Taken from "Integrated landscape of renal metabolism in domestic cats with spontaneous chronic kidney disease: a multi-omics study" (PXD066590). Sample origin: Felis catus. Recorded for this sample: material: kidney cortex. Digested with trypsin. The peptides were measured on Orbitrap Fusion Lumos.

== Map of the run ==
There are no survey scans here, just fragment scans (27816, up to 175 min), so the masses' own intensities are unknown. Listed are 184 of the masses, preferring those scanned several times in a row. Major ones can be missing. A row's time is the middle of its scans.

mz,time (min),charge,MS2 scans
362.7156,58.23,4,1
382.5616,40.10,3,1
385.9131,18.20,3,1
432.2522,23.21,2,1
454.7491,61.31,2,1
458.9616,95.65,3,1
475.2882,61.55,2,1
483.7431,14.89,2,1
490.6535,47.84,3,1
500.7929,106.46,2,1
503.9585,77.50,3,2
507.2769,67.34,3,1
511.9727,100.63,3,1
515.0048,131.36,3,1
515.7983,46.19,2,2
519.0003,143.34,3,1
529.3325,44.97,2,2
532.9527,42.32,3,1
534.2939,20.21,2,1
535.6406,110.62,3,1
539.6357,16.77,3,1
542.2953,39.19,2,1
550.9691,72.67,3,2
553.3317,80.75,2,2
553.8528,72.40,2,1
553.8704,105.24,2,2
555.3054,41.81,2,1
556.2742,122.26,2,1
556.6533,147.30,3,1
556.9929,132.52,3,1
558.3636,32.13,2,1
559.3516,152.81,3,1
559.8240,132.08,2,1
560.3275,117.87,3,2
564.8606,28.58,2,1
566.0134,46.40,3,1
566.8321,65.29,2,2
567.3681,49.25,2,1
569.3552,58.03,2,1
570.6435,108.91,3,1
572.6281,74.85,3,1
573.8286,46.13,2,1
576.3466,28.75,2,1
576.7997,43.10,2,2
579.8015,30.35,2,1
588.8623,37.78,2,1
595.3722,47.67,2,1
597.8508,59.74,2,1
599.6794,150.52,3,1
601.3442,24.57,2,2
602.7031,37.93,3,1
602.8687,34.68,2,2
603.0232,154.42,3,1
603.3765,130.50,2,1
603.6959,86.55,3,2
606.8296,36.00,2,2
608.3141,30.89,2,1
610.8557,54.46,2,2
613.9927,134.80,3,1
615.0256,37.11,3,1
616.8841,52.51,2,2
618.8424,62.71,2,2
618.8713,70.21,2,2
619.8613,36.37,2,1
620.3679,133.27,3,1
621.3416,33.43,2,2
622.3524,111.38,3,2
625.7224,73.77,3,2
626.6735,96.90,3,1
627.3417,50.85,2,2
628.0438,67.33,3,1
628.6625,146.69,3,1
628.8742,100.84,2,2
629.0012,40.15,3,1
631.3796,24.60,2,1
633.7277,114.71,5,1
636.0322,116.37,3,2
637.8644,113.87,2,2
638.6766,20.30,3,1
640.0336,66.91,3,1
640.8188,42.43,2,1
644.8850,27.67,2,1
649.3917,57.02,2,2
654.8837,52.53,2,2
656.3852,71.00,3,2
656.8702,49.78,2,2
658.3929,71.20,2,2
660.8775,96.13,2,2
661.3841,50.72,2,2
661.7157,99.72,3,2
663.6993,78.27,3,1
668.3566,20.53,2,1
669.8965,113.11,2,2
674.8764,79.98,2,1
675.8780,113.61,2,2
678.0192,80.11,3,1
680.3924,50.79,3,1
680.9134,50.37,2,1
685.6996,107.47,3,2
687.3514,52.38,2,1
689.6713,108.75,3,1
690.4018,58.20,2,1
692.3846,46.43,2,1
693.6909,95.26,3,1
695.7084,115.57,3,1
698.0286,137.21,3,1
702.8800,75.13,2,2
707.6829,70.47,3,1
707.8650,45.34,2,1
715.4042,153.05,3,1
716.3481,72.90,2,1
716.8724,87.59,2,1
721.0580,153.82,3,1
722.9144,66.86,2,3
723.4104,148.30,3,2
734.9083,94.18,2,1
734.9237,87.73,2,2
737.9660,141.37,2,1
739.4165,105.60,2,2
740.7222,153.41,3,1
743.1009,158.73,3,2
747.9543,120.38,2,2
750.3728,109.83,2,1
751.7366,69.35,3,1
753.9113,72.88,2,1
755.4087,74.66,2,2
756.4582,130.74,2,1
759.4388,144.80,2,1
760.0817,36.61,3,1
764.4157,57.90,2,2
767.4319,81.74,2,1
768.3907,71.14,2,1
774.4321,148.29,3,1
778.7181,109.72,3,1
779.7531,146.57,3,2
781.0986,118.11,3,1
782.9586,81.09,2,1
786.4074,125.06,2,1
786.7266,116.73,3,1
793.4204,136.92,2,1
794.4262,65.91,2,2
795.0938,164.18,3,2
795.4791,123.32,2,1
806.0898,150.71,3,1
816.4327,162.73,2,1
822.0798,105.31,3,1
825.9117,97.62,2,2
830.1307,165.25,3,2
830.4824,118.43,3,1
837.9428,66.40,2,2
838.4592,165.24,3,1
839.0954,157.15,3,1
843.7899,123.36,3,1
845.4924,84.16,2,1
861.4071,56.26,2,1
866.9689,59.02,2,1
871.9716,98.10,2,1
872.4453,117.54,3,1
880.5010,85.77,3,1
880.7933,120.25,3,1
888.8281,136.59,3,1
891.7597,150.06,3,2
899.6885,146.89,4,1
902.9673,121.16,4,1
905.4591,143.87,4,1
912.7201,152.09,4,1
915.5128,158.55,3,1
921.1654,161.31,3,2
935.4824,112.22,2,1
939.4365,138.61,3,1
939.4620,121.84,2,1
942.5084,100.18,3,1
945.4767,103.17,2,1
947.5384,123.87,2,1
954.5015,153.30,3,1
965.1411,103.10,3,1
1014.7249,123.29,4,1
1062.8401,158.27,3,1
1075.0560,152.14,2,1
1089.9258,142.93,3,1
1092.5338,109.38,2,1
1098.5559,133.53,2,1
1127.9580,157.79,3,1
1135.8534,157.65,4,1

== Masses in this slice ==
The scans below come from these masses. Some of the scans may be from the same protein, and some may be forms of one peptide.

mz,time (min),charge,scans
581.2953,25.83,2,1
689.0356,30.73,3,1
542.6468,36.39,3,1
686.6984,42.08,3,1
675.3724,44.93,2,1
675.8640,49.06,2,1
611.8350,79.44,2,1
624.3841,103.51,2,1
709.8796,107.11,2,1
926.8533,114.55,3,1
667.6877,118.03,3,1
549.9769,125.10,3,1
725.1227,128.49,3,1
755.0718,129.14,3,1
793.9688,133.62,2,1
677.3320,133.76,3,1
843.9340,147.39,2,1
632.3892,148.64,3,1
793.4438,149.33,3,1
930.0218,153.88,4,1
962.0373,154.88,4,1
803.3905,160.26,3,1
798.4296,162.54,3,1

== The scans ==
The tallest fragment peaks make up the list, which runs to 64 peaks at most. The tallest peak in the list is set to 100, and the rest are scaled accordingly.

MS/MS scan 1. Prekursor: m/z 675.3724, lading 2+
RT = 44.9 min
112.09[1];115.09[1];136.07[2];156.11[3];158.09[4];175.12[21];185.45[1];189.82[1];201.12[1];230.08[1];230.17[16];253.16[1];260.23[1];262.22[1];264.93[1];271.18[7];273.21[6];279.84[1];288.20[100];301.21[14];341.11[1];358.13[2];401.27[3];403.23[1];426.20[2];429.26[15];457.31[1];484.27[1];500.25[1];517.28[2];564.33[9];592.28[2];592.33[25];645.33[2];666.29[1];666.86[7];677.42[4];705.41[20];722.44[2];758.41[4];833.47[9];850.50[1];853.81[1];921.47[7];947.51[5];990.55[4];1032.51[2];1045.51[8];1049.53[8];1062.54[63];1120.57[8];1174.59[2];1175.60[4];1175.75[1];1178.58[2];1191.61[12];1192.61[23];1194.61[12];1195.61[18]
Candidate sequences:
  [TMT6plex]-AQYLQNDIR - near certain
Assigned peaks:
- 288.20: y(2)+
- 1062.54: b(7)+
- 592.33: b(3)+
- 175.12: y(1)+
- 705.41: b(4)+
- 230.17: tag ion
- 429.26: b(2)+
- 301.21: b(1)+
- 833.47: b(5)+
- 564.33: a(3)+
- 1049.53: y(8)+
- 1045.51: b(7)-NH3+
- 921.47: y(7)+
- 271.18: y(2)-NH3+
- 666.86: parent-NH3++
- 273.21: a(1)+
- 947.51: b(6)+
- 677.42: a(4)+
- 758.41: y(6)+
- 158.09: y(1)-NH3+
- 401.27: a(2)+
- 645.33: y(5)+
- 1032.51: y(8)-NH3+
- 358.13: internal QND
- 136.07: imm. Y
- 517.28: y(4)+
- 403.23: y(3)+
- 500.25: y(4)-NH3+
- 112.09: imm. R-NH3
- 230.08: internal ND

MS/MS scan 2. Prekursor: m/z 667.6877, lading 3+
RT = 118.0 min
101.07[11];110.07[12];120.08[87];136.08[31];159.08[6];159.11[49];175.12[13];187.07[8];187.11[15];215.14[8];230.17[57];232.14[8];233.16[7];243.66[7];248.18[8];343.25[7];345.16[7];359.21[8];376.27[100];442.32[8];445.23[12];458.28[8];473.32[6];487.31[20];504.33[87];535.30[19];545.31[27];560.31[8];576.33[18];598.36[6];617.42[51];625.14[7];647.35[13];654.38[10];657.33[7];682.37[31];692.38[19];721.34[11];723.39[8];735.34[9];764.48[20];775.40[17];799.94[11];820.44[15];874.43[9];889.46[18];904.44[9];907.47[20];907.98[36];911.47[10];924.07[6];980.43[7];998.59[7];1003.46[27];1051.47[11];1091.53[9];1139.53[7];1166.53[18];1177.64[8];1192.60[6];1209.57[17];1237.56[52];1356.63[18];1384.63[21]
Candidate sequences:
  SVTDSIRDEYAFLQK[TMT6plex] - near certain
Assigned peaks:
- 376.27: y(1)+
- 504.33: y(2)+
- 120.08: imm. F
- 230.17: tag ion
- 1237.56: b(11)+
- 617.42: y(3)+
- 159.11: a(2)+
- 907.98: y(13)++
- 136.08: imm. Y
- 1003.46: b(9)+
- 1384.63: b(12)+
- 487.31: y(2)-NH3+
- 764.48: y(4)+
- 1356.63: a(12)+
- 1166.53: b(10)+
- 1209.57: a(11)+
- 187.11: b(2)+
- 101.07: imm. Q
- 799.94: y(11)++
- 874.43: b(8)+
- 998.59: y(6)+

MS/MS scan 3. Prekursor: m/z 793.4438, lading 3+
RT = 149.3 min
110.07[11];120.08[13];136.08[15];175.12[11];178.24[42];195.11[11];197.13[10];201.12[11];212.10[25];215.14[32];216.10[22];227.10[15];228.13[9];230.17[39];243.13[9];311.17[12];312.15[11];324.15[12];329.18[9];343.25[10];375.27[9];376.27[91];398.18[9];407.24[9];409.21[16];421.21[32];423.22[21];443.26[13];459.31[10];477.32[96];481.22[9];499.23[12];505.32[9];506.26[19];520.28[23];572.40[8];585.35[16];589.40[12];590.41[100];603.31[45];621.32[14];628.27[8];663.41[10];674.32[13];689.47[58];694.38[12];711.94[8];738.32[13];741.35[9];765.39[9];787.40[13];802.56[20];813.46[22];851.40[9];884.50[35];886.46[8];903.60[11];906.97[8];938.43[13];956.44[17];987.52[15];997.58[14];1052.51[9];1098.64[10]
Candidate sequences:
  EISQPNWTPPPEVTLVLTK[TMT6plex] - near certain
Assigned peaks:
- 590.41: y(3)+
- 477.32: y(2)+
- 376.27: y(1)+
- 689.47: y(4)+
- 230.17: tag ion
- 215.14: a(2)+
- 421.21: internal PPPE
- 520.28: internal PPPEV
- 423.22: internal PPEV
- 802.56: y(5)+
- 956.44: b(8)+
- 621.32: internal PPPEVT
- 938.43: b(8)-H2O+
- 499.23: internal PNWT
- 311.17: internal ISQ-H2O
- 324.15: internal PPE
- 312.15: b(3)-H2O+
- 903.60: y(6)+
- 663.41: y(10)++
- 459.31: y(2)-H2O+
- 243.13: b(2)+
- 398.18: internal PNW
- 329.18: internal ISQ
- 572.40: y(3)-H2O+
- 711.94: y(11)++

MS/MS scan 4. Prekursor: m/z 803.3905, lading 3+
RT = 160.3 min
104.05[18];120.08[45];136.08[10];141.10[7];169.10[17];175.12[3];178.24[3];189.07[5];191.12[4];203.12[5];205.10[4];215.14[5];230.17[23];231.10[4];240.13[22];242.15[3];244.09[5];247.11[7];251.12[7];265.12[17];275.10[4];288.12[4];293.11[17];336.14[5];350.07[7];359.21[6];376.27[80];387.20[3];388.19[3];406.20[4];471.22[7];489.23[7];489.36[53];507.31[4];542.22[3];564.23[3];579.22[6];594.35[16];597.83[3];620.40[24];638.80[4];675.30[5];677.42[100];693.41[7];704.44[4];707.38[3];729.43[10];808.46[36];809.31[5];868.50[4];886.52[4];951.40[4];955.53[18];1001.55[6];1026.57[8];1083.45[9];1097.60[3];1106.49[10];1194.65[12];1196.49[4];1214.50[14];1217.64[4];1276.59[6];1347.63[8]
Candidate sequences:
  EYITEGFENMPAAFMGMLK[TMT6plex] - near certain
Assigned peaks:
- 677.42: y(4)+
- 376.27: y(1)+
- 489.36: y(2)+
- 120.08: imm. F
- 808.46: y(5)+
- 620.40: y(3)+
- 230.17: tag ion
- 240.13: internal PAA
- 955.53: y(6)+
- 104.05: imm. M
- 169.10: internal PA
- 293.11: b(2)+
- 265.12: a(2)+
- 1214.50: b(10)+
- 1194.65: y(9)+
- 136.08: imm. Y
- 1083.45: b(9)+
- 1026.57: y(7)+
- 489.23: b(4)-H2O+
- 141.10: internal PA-CO
- 244.09: internal EN
- 215.14: internal IT
- 336.14: internal FMG
- 675.30: b(6)-H2O+
- 189.07: internal MG
- 1196.49: b(10)-H2O+
- 951.40: b(8)-H2O+
- 205.10: internal GF
- 231.10: internal TE
- 275.10: b(2)-H2O+
- 288.12: internal TEG
- 406.20: b(3)+
- 388.19: b(3)-H2O+
- 387.20: internal PAAF
- 597.83: y(9)++
- 1097.60: y(8)+

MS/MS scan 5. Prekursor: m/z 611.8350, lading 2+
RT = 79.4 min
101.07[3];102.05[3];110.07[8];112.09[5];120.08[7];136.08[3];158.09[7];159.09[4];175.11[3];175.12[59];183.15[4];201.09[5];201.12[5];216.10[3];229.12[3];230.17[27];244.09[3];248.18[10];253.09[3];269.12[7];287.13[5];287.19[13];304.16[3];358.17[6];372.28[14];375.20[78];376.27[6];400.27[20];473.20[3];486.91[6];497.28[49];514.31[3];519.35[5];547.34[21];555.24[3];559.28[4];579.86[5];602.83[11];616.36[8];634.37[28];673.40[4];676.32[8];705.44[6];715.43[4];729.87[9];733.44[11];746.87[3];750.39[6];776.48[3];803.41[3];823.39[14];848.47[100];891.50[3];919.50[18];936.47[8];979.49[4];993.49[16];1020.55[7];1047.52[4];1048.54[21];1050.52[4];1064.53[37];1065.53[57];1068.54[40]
Candidate sequences:
  [TMT6plex]-GLFSVDAER - near certain
Assigned peaks:
- 848.47: b(6)+
- 375.20: y(3)+
- 175.12: y(1)+
- 634.37: b(4)+
- 230.17: tag ion
- 547.34: b(3)+
- 1048.54: b(8)+
- 400.27: b(2)+
- 919.50: b(7)+
- 823.39: y(7)+
- 372.28: a(2)+
- 287.19: b(1)+
- 733.44: b(5)+
- 602.83: parent-H2O++
- 676.32: y(6)+
- 616.36: b(4)-H2O+
- 936.47: y(8)+
- 120.08: imm. F
- 158.09: y(1)-NH3+
- 1020.55: a(8)+
- 705.44: a(5)+
- 358.17: y(3)-NH3+
- 112.09: imm. R-NH3
- 201.09: internal AE
- 287.13: y(2)-NH3+
- 519.35: a(3)+
- 715.43: b(5)-H2O+
- 304.16: y(2)+
- 473.20: y(4)-NH3+
- 102.05: imm. E

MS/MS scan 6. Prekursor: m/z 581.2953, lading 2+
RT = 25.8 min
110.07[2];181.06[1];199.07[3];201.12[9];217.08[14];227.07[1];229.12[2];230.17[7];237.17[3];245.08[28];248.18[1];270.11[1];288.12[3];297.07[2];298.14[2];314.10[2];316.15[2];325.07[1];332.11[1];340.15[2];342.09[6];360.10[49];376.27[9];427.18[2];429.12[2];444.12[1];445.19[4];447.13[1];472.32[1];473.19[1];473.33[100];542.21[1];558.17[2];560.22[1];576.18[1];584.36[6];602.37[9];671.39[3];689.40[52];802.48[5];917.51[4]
Candidate sequences:
  DEDISEPK[TMT6plex] - near certain
Assigned peaks:
- 473.33: y(2)+
- 689.40: y(4)+
- 360.10: b(3)+
- 245.08: b(2)+
- 217.08: a(2)+
- 376.27: y(1)+
- 201.12: internal IS
- 602.37: y(3)+
- 230.17: tag ion
- 342.09: b(3)-H2O+
- 584.36: y(3)-H2O+
- 802.48: y(5)+
- 917.51: y(6)+
- 445.19: a(4)+
- 671.39: y(4)-H2O+
- 229.12: internal DI
- 298.14: internal DIS-H2O
- 316.15: internal DIS
- 473.19: b(4)+
- 227.07: b(2)-H2O+
- 560.22: b(5)+
- 542.21: b(5)-H2O+
- 332.11: a(3)+

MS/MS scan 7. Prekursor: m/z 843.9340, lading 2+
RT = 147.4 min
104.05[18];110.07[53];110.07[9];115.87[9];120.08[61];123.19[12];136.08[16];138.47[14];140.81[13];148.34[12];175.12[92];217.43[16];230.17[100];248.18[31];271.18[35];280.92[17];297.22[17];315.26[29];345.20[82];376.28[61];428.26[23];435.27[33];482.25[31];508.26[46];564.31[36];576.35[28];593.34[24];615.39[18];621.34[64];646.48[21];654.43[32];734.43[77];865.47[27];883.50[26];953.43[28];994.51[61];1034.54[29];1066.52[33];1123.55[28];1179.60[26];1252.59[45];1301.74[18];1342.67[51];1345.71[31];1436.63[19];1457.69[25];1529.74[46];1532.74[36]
Candidate sequences:
  [TMT6plex]-DYLLMEEEFIR - near certain
Assigned peaks:
- 230.17: tag ion
- 175.12: y(1)+
- 345.20: b(1)+
- 734.43: b(4)+
- 621.34: b(3)+
- 120.08: imm. F
- 994.51: b(6)+
- 1342.67: y(10)+
- 508.26: b(2)+
- 1252.59: b(8)+
- 564.31: y(4)+
- 271.18: y(2)-NH3+
- 435.27: y(3)+
- 1066.52: y(8)+
- 953.43: y(7)+
- 1123.55: b(7)+
- 865.47: b(5)+
- 1179.60: y(9)+
- 593.34: a(3)+
- 104.05: imm. M
- 136.08: imm. Y
Probable second peptide in the scan: [TMT6plex]-IFTVDNDLLPVGR (2+, m/z 844.48): y(4)+ 428.26, y(6)+ 654.43, y(8)+ 883.50, b(7)+ 1034.54, y(12)+ 1345.71

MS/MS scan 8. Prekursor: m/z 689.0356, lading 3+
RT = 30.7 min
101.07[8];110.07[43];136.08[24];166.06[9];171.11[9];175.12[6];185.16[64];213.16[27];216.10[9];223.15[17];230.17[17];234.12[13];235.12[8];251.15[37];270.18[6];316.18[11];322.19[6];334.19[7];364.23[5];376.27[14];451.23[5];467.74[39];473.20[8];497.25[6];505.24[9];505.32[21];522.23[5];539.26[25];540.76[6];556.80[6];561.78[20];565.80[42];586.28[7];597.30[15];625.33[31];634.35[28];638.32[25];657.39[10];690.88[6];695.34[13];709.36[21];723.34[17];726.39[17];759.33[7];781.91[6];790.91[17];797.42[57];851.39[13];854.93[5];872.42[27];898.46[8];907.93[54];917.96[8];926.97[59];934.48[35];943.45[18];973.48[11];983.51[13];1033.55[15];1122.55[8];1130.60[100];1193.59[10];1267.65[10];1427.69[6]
Candidate sequences: unidentified

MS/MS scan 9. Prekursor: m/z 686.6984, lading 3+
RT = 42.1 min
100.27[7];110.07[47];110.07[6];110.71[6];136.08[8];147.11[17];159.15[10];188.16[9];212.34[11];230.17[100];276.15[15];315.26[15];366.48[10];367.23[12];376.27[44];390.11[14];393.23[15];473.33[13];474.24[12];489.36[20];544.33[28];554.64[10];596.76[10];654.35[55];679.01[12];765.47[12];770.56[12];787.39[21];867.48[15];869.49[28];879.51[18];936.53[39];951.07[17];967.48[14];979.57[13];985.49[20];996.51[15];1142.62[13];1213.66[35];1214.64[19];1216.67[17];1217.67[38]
Candidate sequences:
  [TMT6plex]-HFEGSPTHGNFELK[TMT6plex] - near certain
Assigned peaks:
- 230.17: tag ion
- 110.07: imm. H
- 376.27: y(1)+
- 936.53: y(6)+
- 787.39: b(5)+
- 985.49: b(7)+
- 489.36: y(2)+
- 879.51: y(5)+
- 967.48: b(7)-H2O+
- 367.23: b(1)+
- 765.47: y(4)+

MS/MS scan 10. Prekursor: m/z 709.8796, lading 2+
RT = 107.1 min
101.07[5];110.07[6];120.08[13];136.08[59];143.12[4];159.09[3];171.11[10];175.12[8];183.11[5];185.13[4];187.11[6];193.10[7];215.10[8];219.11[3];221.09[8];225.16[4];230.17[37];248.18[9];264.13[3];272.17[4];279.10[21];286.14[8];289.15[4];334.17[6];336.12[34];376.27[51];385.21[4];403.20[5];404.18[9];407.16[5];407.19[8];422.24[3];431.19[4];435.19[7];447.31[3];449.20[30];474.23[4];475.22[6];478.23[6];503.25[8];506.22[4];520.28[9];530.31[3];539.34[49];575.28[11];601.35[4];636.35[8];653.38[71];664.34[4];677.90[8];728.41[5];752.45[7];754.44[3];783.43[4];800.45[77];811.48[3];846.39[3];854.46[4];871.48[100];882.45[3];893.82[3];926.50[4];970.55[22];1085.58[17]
Candidate sequences:
  LGYDVAFNYK[TMT6plex] - near certain
Assigned peaks:
- 871.48: y(5)+
- 800.45: y(4)+
- 653.38: y(3)+
- 136.08: imm. Y
- 376.27: y(1)+
- 539.34: y(2)+
- 230.17: tag ion
- 336.12: internal GYD
- 449.20: b(4)+
- 970.55: y(6)+
- 279.10: internal YD
- 1085.58: y(7)+
- 120.08: imm. F
- 171.11: b(2)+
- 221.09: internal GY
- 215.10: internal DV
- 286.14: internal DVA
- 636.35: y(3)-NH3+
- 193.10: internal GY-CO
- 435.19: internal GYDV
- 187.11: internal DV-CO
- 334.17: b(3)+
- 854.46: y(5)-NH3+
- 783.43: y(4)-NH3+
- 143.12: a(2)+
- 431.19: b(4)-H2O+
- 219.11: internal AF

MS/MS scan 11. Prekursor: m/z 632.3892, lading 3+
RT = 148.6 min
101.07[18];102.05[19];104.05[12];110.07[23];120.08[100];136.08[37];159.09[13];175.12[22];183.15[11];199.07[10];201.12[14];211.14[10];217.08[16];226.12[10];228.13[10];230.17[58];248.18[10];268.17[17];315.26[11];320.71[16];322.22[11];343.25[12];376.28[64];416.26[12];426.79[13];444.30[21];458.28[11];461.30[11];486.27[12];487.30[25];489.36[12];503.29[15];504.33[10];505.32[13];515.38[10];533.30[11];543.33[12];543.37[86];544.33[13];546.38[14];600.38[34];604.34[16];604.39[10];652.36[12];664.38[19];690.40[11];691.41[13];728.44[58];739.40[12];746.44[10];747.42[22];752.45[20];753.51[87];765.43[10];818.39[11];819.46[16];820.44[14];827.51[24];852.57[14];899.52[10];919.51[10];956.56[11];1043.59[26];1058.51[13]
Candidate sequences:
  [TMT6plex]-ITVPLVSEVQIAQLR - near certain
Assigned peaks:
- 753.51: b(5)+
- 543.37: b(3)+
- 230.17: tag ion
- 728.44: y(6)+
- 600.38: y(5)+
- 1043.59: y(9)+
- 487.30: y(4)+
- 827.51: y(7)+
- 175.12: y(1)+
- 444.30: b(2)+
- 102.05: imm. E
- 101.07: imm. Q
- 852.57: b(6)+
- 416.26: y(3)+
- 343.25: b(1)+
- 956.56: y(8)+
- 315.26: a(1)+
- 515.38: a(3)+

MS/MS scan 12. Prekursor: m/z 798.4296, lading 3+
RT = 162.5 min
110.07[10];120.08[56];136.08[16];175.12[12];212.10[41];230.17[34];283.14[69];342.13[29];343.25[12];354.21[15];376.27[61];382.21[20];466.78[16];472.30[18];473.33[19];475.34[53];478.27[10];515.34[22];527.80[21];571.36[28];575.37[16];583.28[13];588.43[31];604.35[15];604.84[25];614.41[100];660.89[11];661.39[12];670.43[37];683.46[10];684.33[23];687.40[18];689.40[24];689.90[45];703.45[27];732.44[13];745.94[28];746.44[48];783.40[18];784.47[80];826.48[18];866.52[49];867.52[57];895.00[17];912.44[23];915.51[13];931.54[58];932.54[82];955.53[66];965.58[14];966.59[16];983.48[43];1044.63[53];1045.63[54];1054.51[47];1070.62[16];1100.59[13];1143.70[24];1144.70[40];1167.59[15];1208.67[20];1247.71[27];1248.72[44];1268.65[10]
Candidate sequences:
  [TMT6plex]-VSVVPDEVATIAAEVTSFSSR - near certain
Assigned peaks:
- 614.41: b(4)+
- 283.14: y(5)-H2O++
- 955.53: b(7)+
- 120.08: imm. F
- 1054.51: y(10)+
- 983.48: y(9)+
- 230.17: tag ion
- 342.13: internal PDE
- 684.33: y(6)+
- 912.44: y(8)+
- 515.34: b(3)+
- 1208.67: b(10)-H2O+
- 783.40: y(7)+
- 826.48: b(6)+
- 1167.59: y(11)+
- 583.28: y(5)+
- 175.12: y(1)+
- 1268.65: y(12)+

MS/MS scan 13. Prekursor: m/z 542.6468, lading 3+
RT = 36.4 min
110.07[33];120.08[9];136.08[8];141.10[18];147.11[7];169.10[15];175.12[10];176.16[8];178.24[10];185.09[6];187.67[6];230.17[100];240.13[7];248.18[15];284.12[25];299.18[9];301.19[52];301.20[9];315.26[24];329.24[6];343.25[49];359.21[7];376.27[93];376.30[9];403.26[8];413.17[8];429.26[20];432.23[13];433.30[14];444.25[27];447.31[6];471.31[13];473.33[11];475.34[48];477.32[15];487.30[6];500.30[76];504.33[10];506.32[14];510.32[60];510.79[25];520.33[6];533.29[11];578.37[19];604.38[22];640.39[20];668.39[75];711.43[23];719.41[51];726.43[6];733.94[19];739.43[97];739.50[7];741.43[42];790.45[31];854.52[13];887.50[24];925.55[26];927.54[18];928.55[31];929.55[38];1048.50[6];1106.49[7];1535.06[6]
Candidate sequences:
  [TMT6plex]-AQAPAAPADEVK[TMT6plex] - near certain
Assigned peaks:
- 230.17: tag ion
- 739.43: b(6)+
- 376.27: y(1)+
- 500.30: b(3)+
- 668.39: b(5)+
- 719.41: y(4)+
- 475.34: y(2)+
- 790.45: y(5)+
- 444.25: y(6)++
- 284.12: internal PAD
- 887.50: y(6)+
- 711.43: a(6)+
- 604.38: y(3)+
- 640.39: a(5)+
- 429.26: b(2)+
- 301.20: b(1)+
- 413.17: internal PADE
- 240.13: internal APA

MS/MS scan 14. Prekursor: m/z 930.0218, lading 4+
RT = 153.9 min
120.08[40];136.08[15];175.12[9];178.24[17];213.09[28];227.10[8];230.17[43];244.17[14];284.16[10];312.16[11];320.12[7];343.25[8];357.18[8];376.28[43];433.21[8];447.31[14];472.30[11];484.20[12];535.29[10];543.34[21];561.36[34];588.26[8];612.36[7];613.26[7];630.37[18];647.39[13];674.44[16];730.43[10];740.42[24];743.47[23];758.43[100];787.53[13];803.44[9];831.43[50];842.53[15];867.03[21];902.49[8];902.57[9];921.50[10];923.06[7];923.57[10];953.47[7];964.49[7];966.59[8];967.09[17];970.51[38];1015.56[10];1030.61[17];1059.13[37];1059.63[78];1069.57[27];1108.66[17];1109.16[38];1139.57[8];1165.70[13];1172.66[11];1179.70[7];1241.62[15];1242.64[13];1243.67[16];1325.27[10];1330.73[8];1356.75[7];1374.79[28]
Candidate sequences:
  [TMT6plex]-ELASQPDVDGFLVGGASLK[TMT6plex]PEFVDIINAK[TMT6plex] - near certain
Assigned peaks:
- 758.43: b(5)+
- 1059.63: y(16)++ 13C
- 376.28: y(1)+
- 230.17: tag ion
- 120.08: imm. F
- 1109.16: y(17)++ 13C
- 970.51: b(7)+
- 1059.13: y(16)++
- 561.36: y(3)+
- 213.09: internal PD
- 1374.79: y(10)+
- 1069.57: b(8)+
- 740.42: b(5)-H2O+
- 543.34: b(3)+
- 630.37: b(4)+
- 1108.66: y(17)++
- 967.09: y(13)++ 13C
- 1030.61: y(15)++
- 674.44: y(4)+
- 1241.62: b(10)+
- 447.31: y(2)+
- 787.53: y(5)+
- 484.20: internal PDVDG
- 312.16: internal PDV
- 472.30: b(2)+
- 923.57: y(12)++ 13C
- 730.43: a(5)+
- 433.21: internal DGFL
- 966.59: y(13)++
- 227.10: internal PE
- 588.26: internal PEFVD
- 320.12: internal DGF
- 612.36: b(4)-H2O+
- 923.06: y(12)++
- 953.47: b(7)-NH3+

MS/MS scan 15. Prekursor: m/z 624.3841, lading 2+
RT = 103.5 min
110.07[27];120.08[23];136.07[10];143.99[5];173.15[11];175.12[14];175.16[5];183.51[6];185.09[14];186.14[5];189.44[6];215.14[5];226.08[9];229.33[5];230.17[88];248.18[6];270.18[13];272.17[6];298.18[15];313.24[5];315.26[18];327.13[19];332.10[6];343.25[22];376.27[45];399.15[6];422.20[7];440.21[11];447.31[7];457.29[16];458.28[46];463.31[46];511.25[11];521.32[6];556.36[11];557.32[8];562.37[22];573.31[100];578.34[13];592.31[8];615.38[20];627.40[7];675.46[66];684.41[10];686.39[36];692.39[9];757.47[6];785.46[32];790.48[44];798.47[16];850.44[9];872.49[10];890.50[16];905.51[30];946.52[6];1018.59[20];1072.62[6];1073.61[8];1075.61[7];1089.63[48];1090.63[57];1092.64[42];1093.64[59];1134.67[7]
Candidate sequences:
  [TMT6plex]-LDDLVSK[TMT6plex] - near certain
Assigned peaks:
- 573.31: b(3)+
- 230.17: tag ion
- 675.46: y(4)+
- 463.31: y(2)+
- 458.28: b(2)+
- 376.27: y(1)+
- 790.48: y(5)+
- 686.39: b(4)+
- 785.46: b(5)+
- 905.51: y(6)+
- 343.25: b(1)+
- 562.37: y(3)+
- 615.38: parent-H2O++
- 315.26: a(1)+
- 872.49: b(6)+

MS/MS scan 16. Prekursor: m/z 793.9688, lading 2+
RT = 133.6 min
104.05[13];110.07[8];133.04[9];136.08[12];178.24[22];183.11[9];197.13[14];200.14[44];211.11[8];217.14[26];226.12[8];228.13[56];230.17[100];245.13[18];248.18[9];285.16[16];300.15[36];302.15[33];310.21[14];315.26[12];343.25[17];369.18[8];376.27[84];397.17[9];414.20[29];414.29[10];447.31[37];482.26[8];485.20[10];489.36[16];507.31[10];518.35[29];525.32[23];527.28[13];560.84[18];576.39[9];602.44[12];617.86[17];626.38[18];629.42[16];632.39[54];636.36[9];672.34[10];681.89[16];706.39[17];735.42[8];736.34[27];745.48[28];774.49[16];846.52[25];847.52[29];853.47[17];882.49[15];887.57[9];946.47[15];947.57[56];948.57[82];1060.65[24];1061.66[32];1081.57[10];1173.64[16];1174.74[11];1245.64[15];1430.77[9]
Candidate sequences:
  NLGELITTLNAAK[TMT6plex] - near certain
Assigned peaks:
- 230.17: tag ion
- 376.27: y(1)+
- 947.57: y(7)+
- 228.13: b(2)+
- 632.39: y(4)+
- 200.14: a(2)+
- 447.31: y(2)+
- 300.15: internal LGE
- 518.35: y(3)+
- 414.20: b(4)+
- 745.48: y(5)+
- 846.52: y(6)+
- 1060.65: y(8)+
- 285.16: b(3)+
- 527.28: b(5)+
- 397.17: b(4)-NH3+
- 211.11: b(2)-NH3+

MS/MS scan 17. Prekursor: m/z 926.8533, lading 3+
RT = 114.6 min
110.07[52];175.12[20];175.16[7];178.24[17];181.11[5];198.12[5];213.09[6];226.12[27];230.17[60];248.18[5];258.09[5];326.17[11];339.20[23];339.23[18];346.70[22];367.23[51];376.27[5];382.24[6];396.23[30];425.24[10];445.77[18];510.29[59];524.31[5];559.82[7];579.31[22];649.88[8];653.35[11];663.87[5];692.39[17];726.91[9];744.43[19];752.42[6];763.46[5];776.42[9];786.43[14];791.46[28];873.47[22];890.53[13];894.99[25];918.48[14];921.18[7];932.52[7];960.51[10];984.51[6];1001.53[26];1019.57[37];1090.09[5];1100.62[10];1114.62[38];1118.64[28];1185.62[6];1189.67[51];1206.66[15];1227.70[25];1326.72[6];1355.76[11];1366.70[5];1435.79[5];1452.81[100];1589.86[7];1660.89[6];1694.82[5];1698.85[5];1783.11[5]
Candidate sequences:
  [TMT6plex]-HPDLVVEVAHPQIIQESGAQILR - near certain
Assigned peaks:
- 1452.81: y(13)+
- 230.17: tag ion
- 510.29: b(7)++
- 110.07: imm. H
- 367.23: b(1)+
- 1189.67: b(9)+
- 1114.62: y(10)+
- 1019.57: b(7)+
- 396.23: b(5)++
- 791.46: b(5)+
- 1118.64: b(8)+
- 226.12: internal PQ
- 1001.53: y(9)+
- 1227.70: y(11)+
- 339.20: internal PQI
- 579.31: b(3)+
- 346.70: b(4)++
- 873.47: y(8)+
- 175.12: y(1)+
- 744.43: y(7)+
- 339.23: a(1)+
- 445.77: b(6)++
- 692.39: b(4)+
- 1206.66: y(22)++
- 786.43: y(14)-H2O++
- 890.53: b(6)+
- 326.17: internal PDL
- 1355.76: y(12)+
- 653.35: internal PDLVVE
- 1100.62: y(20)++
- 425.24: internal PDLV
- 726.91: y(13)++
- 776.42: b(12)++
- 559.82: b(8)++
- 1589.86: y(14)+
- 921.18: parent-NH3+++
- 1326.72: b(10)+
- 1660.89: y(15)+
- 213.09: internal PD
- 984.51: y(9)-NH3+
- 1435.79: y(13)-NH3+
- 524.31: internal PDLVV
- 663.87: b(10)++
- 198.12: internal PQ-CO
- 1090.09: b(18)++

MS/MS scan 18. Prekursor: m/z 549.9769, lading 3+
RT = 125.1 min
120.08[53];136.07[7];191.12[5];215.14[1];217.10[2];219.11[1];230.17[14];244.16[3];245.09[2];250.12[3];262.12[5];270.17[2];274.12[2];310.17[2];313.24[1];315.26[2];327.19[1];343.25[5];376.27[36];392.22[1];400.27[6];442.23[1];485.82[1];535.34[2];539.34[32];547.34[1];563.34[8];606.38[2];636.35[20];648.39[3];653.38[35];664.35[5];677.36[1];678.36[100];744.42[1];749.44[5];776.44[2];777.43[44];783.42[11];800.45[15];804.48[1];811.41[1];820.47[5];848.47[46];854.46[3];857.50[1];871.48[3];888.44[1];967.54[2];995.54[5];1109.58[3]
Relative to scan 10, this peptide measures about 229.16 Da heavier. Shared peaks include that scan's y(1)+, y(2)+, y(3)+, y(4)+ and y(5)+. Shifted by that mass: that scan's b(2)+ to 400.27, b(3)+ to 563.34, b(4)+ to 678.36.
Candidate sequences:
  [TMT6plex]-LGYDVAFNYK[TMT6plex] - near certain
Assigned peaks:
- 678.36: b(4)+
- 120.08: imm. F
- 848.47: b(6)+
- 777.43: b(5)+
- 376.27: y(1)+
- 653.38: y(3)+
- 539.34: y(2)+
- 636.35: y(3)-NH3+
- 800.45: y(4)+
- 230.17: tag ion
- 783.42: y(4)-NH3+
- 563.34: b(3)+
- 136.07: imm. Y
- 400.27: b(2)+
- 749.44: a(5)+
- 995.54: b(7)+
- 820.47: a(6)+
- 262.12: internal FN
- 343.25: b(1)+
- 191.12: internal AF-CO
- 871.48: y(5)+
- 1109.58: b(8)+
- 854.46: y(5)-NH3+
- 967.54: a(7)+
- 270.17: y(2)++
- 315.26: a(1)+
- 535.34: a(3)+
- 219.11: internal AF
- 327.19: y(3)++
- 392.22: y(4)-NH3++

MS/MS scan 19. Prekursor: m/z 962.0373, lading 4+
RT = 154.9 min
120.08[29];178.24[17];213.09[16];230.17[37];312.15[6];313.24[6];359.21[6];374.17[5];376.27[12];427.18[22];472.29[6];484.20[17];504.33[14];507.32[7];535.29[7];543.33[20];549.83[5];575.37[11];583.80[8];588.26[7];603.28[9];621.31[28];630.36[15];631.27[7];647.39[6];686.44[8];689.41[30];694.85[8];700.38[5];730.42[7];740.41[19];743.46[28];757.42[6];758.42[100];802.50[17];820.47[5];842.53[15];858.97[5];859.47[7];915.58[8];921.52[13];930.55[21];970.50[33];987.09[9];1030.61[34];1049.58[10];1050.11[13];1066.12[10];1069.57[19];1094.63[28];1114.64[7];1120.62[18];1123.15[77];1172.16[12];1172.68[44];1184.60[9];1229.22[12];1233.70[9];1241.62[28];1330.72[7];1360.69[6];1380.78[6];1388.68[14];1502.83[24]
Compared with scan 14, this peptide measures about 128.06 Da heavier. The peaks in common include that scan's b(2)+, b(3)+, b(4)+, b(5)+, b(7)+, b(8)+ and b(10)+. Shifted by that mass: that scan's y(1)+ to 504.33 (y(2)+ here), y(2)+ to 575.37 (y(3)+ here), y(3)+ to 689.41 (y(4)+ here), y(4)+ to 802.50 (y(5)+ here), y(5)+ to 915.58 (y(6)+ here).
Candidate sequences:
  [TMT6plex]-ELASQPDVDGFLVGGASLK[TMT6plex]PEFVDIINAK[TMT6plex]Q - near certain
Assigned peaks:
- 758.42: b(5)+
- 1123.15: y(17)++
- 1172.68: y(18)++
- 230.17: tag ion
- 1030.61: y(7)+
- 970.50: b(7)+
- 689.41: y(4)+
- 120.08: imm. F
- 1094.63: y(16)++
- 1241.62: b(10)+
- 1502.83: y(11)+
- 427.18: internal PDVD
- 930.55: y(12)++
- 543.33: b(3)+
- 740.41: b(5)-H2O+
- 1069.57: b(8)+
- 802.50: y(5)+
- 484.20: internal PDVDG
- 213.09: internal PD
- 630.36: b(4)+
- 1388.68: b(11)+
- 504.33: y(2)+
- 1172.16: b(19)++
- 1229.22: y(19)++
- 575.37: y(3)+
- 1066.12: y(15)++
- 1233.70: b(29)+++
- 987.09: y(13)++
- 1184.60: b(9)+
- 915.58: y(6)+
- 1114.64: y(17)-NH3++
- 631.27: internal PDVDGF
- 588.26: internal PEFVD
- 730.42: a(5)+
- 312.15: internal PDV
- 472.29: b(2)+
- 359.21: b(1)+
- 1360.69: a(11)+
- 374.17: internal PEF

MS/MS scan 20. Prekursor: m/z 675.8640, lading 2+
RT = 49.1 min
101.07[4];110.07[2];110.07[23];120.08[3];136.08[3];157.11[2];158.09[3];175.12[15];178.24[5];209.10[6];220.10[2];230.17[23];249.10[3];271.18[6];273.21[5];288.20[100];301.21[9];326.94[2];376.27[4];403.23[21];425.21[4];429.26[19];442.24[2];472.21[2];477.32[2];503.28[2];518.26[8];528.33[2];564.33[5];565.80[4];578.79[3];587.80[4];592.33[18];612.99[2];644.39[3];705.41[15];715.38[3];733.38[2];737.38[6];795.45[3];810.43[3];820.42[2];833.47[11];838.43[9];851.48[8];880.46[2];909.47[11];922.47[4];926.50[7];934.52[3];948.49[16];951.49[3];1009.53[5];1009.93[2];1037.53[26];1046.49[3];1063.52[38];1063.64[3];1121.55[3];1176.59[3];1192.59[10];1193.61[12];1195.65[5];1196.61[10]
Against scan 1, this peptide measures about 0.98 Da heavier. The peaks in common include scan 1's b(1)+, b(2)+, b(3)+, b(4)+, b(5)+, y(1)+, y(2)+ and y(3)+. Moved by the same mass: scan 1's b(6)+ to 948.49, b(7)+ to 1063.52, y(4)+ to 518.26, y(7)+ to 922.47.
Candidate sequences:
  [TMT6plex]-AQYLQN[Deamidated]DIR - near certain
Assigned peaks:
- 288.20: y(2)+
- 1063.52: b(7)+
- 230.17: tag ion
- 403.23: y(3)+
- 429.26: b(2)+
- 592.33: b(3)+
- 948.49: b(6)+
- 175.12: y(1)+
- 705.41: b(4)+
- 833.47: b(5)+
- 301.21: b(1)+
- 518.26: y(4)+
- 271.18: y(2)-NH3+
- 564.33: a(3)+
- 273.21: a(1)+
- 922.47: y(7)+
- 101.07: imm. Q
- 1046.49: b(7)-NH3+
- 136.08: imm. Y
- 158.09: y(1)-NH3+
- 472.21: internal LQN[Deamidated]D
- 157.11: y(1)-H2O+

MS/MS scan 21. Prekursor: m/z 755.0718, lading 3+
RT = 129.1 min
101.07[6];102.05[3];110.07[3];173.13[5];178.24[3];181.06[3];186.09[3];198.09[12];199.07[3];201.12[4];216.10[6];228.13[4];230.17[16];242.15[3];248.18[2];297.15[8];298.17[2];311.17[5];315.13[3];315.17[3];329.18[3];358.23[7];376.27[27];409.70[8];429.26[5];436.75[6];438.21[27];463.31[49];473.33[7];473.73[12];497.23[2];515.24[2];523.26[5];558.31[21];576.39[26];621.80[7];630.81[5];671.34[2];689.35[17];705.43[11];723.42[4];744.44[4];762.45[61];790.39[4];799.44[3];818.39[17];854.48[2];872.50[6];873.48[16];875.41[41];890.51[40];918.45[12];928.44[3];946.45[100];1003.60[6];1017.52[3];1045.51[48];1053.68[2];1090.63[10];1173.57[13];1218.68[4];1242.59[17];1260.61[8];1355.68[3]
Candidate sequences:
  [TMT6plex]-QAEMEGAVQSIQGELSK[TMT6plex] - near certain
Assigned peaks:
- 946.45: b(7)+
- 762.45: y(5)+
- 463.31: y(2)+
- 1045.51: b(8)+
- 875.41: b(6)+
- 890.51: y(6)+
- 376.27: y(1)+
- 576.39: y(3)+
- 558.31: b(3)+
- 689.35: b(4)+
- 818.39: b(5)+
- 1242.59: b(10)-H2O+
- 230.17: tag ion
- 873.48: y(6)-NH3+
- 1173.57: b(9)+
- 198.09: internal QS-H2O
- 918.45: a(7)+
- 705.43: y(4)+
- 1090.63: y(8)+
- 297.15: internal VQS-H2O
- 1260.61: b(10)+
- 358.23: b(1)+
- 872.50: y(6)-H2O+
- 216.10: internal QS
- 101.07: imm. Q
- 1003.60: y(7)+
- 436.75: y(6)-H2O++
- 429.26: b(2)+
- 311.17: internal QSI-H2O
- 173.13: internal SI-CO
- 1218.68: y(9)+
- 201.12: internal SI
- 744.44: y(5)-H2O+
- 790.39: a(5)+
- 228.13: internal VQ
- 928.44: b(7)-H2O+
- 242.15: internal IQ
- 315.13: internal QGE
- 1017.52: a(8)+
- 329.18: internal QSI
- 186.09: internal QG
- 315.17: internal VQS
- 102.05: imm. E
- 1355.68: b(11)-H2O+
- 671.34: b(4)-H2O+

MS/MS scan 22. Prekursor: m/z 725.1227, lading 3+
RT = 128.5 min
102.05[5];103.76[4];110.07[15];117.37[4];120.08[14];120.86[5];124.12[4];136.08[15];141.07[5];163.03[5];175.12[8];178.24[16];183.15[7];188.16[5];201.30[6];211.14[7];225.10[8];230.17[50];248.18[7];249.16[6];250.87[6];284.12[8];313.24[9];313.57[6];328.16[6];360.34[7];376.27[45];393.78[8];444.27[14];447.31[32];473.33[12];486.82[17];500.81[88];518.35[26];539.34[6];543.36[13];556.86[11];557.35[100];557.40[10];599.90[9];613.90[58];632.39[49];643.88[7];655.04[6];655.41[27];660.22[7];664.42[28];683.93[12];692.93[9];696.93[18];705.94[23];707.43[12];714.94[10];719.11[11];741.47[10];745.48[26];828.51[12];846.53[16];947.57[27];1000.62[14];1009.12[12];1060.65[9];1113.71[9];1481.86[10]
Relative to scan 16, the neutral mass is about 586.42 Da heavier. The peaks in common include that scan's y(1)+, y(2)+, y(3)+, y(4)+, y(5)+, y(6)+, y(7)+ and y(8)+. Shifted by that mass: that scan's b(4)+ to 1000.62 (b(5)+ here), b(5)+ to 1113.71 (b(6)+ here).
Candidate sequences:
  [TMT6plex]-K[TMT6plex]NLGELITTLNAAK[TMT6plex] - near certain
Assigned peaks:
- 557.35: b(6)++
- 500.81: b(5)++
- 613.90: b(7)++
- 230.17: tag ion
- 632.39: y(4)+
- 376.27: y(1)+
- 447.31: y(2)+
- 664.42: b(8)++
- 655.41: b(8)-H2O++
- 947.57: y(7)+
- 745.48: y(5)+
- 518.35: y(3)+
- 705.94: b(9)-H2O++
- 846.53: y(6)+
- 1000.62: b(5)+
- 828.51: b(11)++
- 719.11: parent-H2O+++
- 714.94: b(9)++
- 1060.65: y(8)+
- 1113.71: b(6)+
- 102.05: imm. E

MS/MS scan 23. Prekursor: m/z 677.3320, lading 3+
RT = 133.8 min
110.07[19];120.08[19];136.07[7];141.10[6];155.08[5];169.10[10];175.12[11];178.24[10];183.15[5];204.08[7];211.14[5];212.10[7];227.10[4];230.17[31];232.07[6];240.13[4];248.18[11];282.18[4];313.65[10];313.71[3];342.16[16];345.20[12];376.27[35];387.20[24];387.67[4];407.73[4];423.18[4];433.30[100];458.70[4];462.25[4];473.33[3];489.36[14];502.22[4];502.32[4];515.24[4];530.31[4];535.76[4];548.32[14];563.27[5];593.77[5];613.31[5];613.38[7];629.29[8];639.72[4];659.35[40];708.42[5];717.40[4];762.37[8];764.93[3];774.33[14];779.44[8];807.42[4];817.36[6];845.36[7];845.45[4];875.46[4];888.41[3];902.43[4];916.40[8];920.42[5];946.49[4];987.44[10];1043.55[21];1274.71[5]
Candidate sequences:
  [TMT6plex]-DPDC[Carbamidomethyl]GAAAPALFLDPDR - near certain
Assigned peaks:
- 230.17: tag ion
- 387.20: y(3)+
- 1043.55: y(9)+
- 120.08: imm. F
- 774.33: b(5)+
- 345.20: b(1)+
- 175.12: y(1)+
- 987.44: b(8)+
- 762.37: y(6)+
- 916.40: b(7)+
- 845.36: b(6)+
- 502.22: y(4)+
- 946.49: y(8)+
- 282.18: internal PAL
- 875.46: y(7)+
- 240.13: internal AAP

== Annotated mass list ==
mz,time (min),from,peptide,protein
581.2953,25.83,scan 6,DEDISEPK[TMT6plex],GSTK1
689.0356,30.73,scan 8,unknown,-
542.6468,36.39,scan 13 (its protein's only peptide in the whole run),[TMT6plex]-AQAPAAPADEVK[TMT6plex],BASP1 (rests on one peptide)
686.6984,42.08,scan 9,[TMT6plex]-HFEGSPTHGNFELK[TMT6plex],PTGR1
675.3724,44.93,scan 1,[TMT6plex]-AQYLQNDIR,GSTK1
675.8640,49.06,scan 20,[TMT6plex]-AQYLQN[Deamidated]DIR,GSTK1
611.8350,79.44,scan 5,[TMT6plex]-GLFSVDAER,AMN
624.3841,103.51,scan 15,[TMT6plex]-LDDLVSK[TMT6plex],YKT6
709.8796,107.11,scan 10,LGYDVAFNYK[TMT6plex],PTGR1
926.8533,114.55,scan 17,[TMT6plex]-HPDLVVEVAHPQIIQESGAQILR,Aspartate dehydrogenase domain-containing protein (A0ABI8AKY7)
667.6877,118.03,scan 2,SVTDSIRDEYAFLQK[TMT6plex],Dynamin-1-like protein (A0ABI7Y544)
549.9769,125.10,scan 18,[TMT6plex]-LGYDVAFNYK[TMT6plex],PTGR1
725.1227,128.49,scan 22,[TMT6plex]-K[TMT6plex]NLGELITTLNAAK[TMT6plex],USP5
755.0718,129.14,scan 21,[TMT6plex]-QAEMEGAVQSIQGELSK[TMT6plex],CAVIN1
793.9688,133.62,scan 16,NLGELITTLNAAK[TMT6plex],USP5
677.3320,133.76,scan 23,[TMT6plex]-DPDC[Carbamidomethyl]GAAAPALFLDPDR,AMN
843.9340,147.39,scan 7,[TMT6plex]-DYLLMEEEFIR,PSMC1
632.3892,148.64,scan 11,[TMT6plex]-ITVPLVSEVQIAQLR,ESYT2
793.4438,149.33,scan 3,EISQPNWTPPPEVTLVLTK[TMT6plex],PDIA4
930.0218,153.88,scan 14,[TMT6plex]-ELASQPDVDGFLVGGASLK[TMT6plex]PEFVDIINAK[TMT6plex],USP5
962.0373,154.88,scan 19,[TMT6plex]-ELASQPDVDGFLVGGASLK[TMT6plex]PEFVDIINAK[TMT6plex]Q,USP5
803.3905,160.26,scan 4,EYITEGFENMPAAFMGMLK[TMT6plex],PTGR1
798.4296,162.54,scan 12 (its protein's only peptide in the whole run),[TMT6plex]-VSVVPDEVATIAAEVTSFSSR,FLAD1 (rests on one peptide)

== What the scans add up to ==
- Scans 1, 6 and 20: 2 peptides of DSBA-like thioredoxin domain-containing protein (GSTK1, A0ABI7Y9V5). These scans cover residues 63-71 and 129-136 of its 437 residues.
- Scans 4, 9, 10 and 18: 3 peptides of Prostaglandin reductase 1 (PTGR1, A0ABI7WHF4). These scans cover residues 19-32, 192-201 and 307-325 of its 336 residues.
- Scans 5 and 23: 2 peptides of Protein amnionless (AMN, A0ABI7X4M4). These scans cover residues 93-109 and 126-134 of its 449 residues.
- Scans 14, 16, 19 and 22: 4 peptides of Triosephosphate isomerase (USP5, A0ABI7XRR2). These scans cover residues 861-874 and 1061-1090 of its 1090 residues.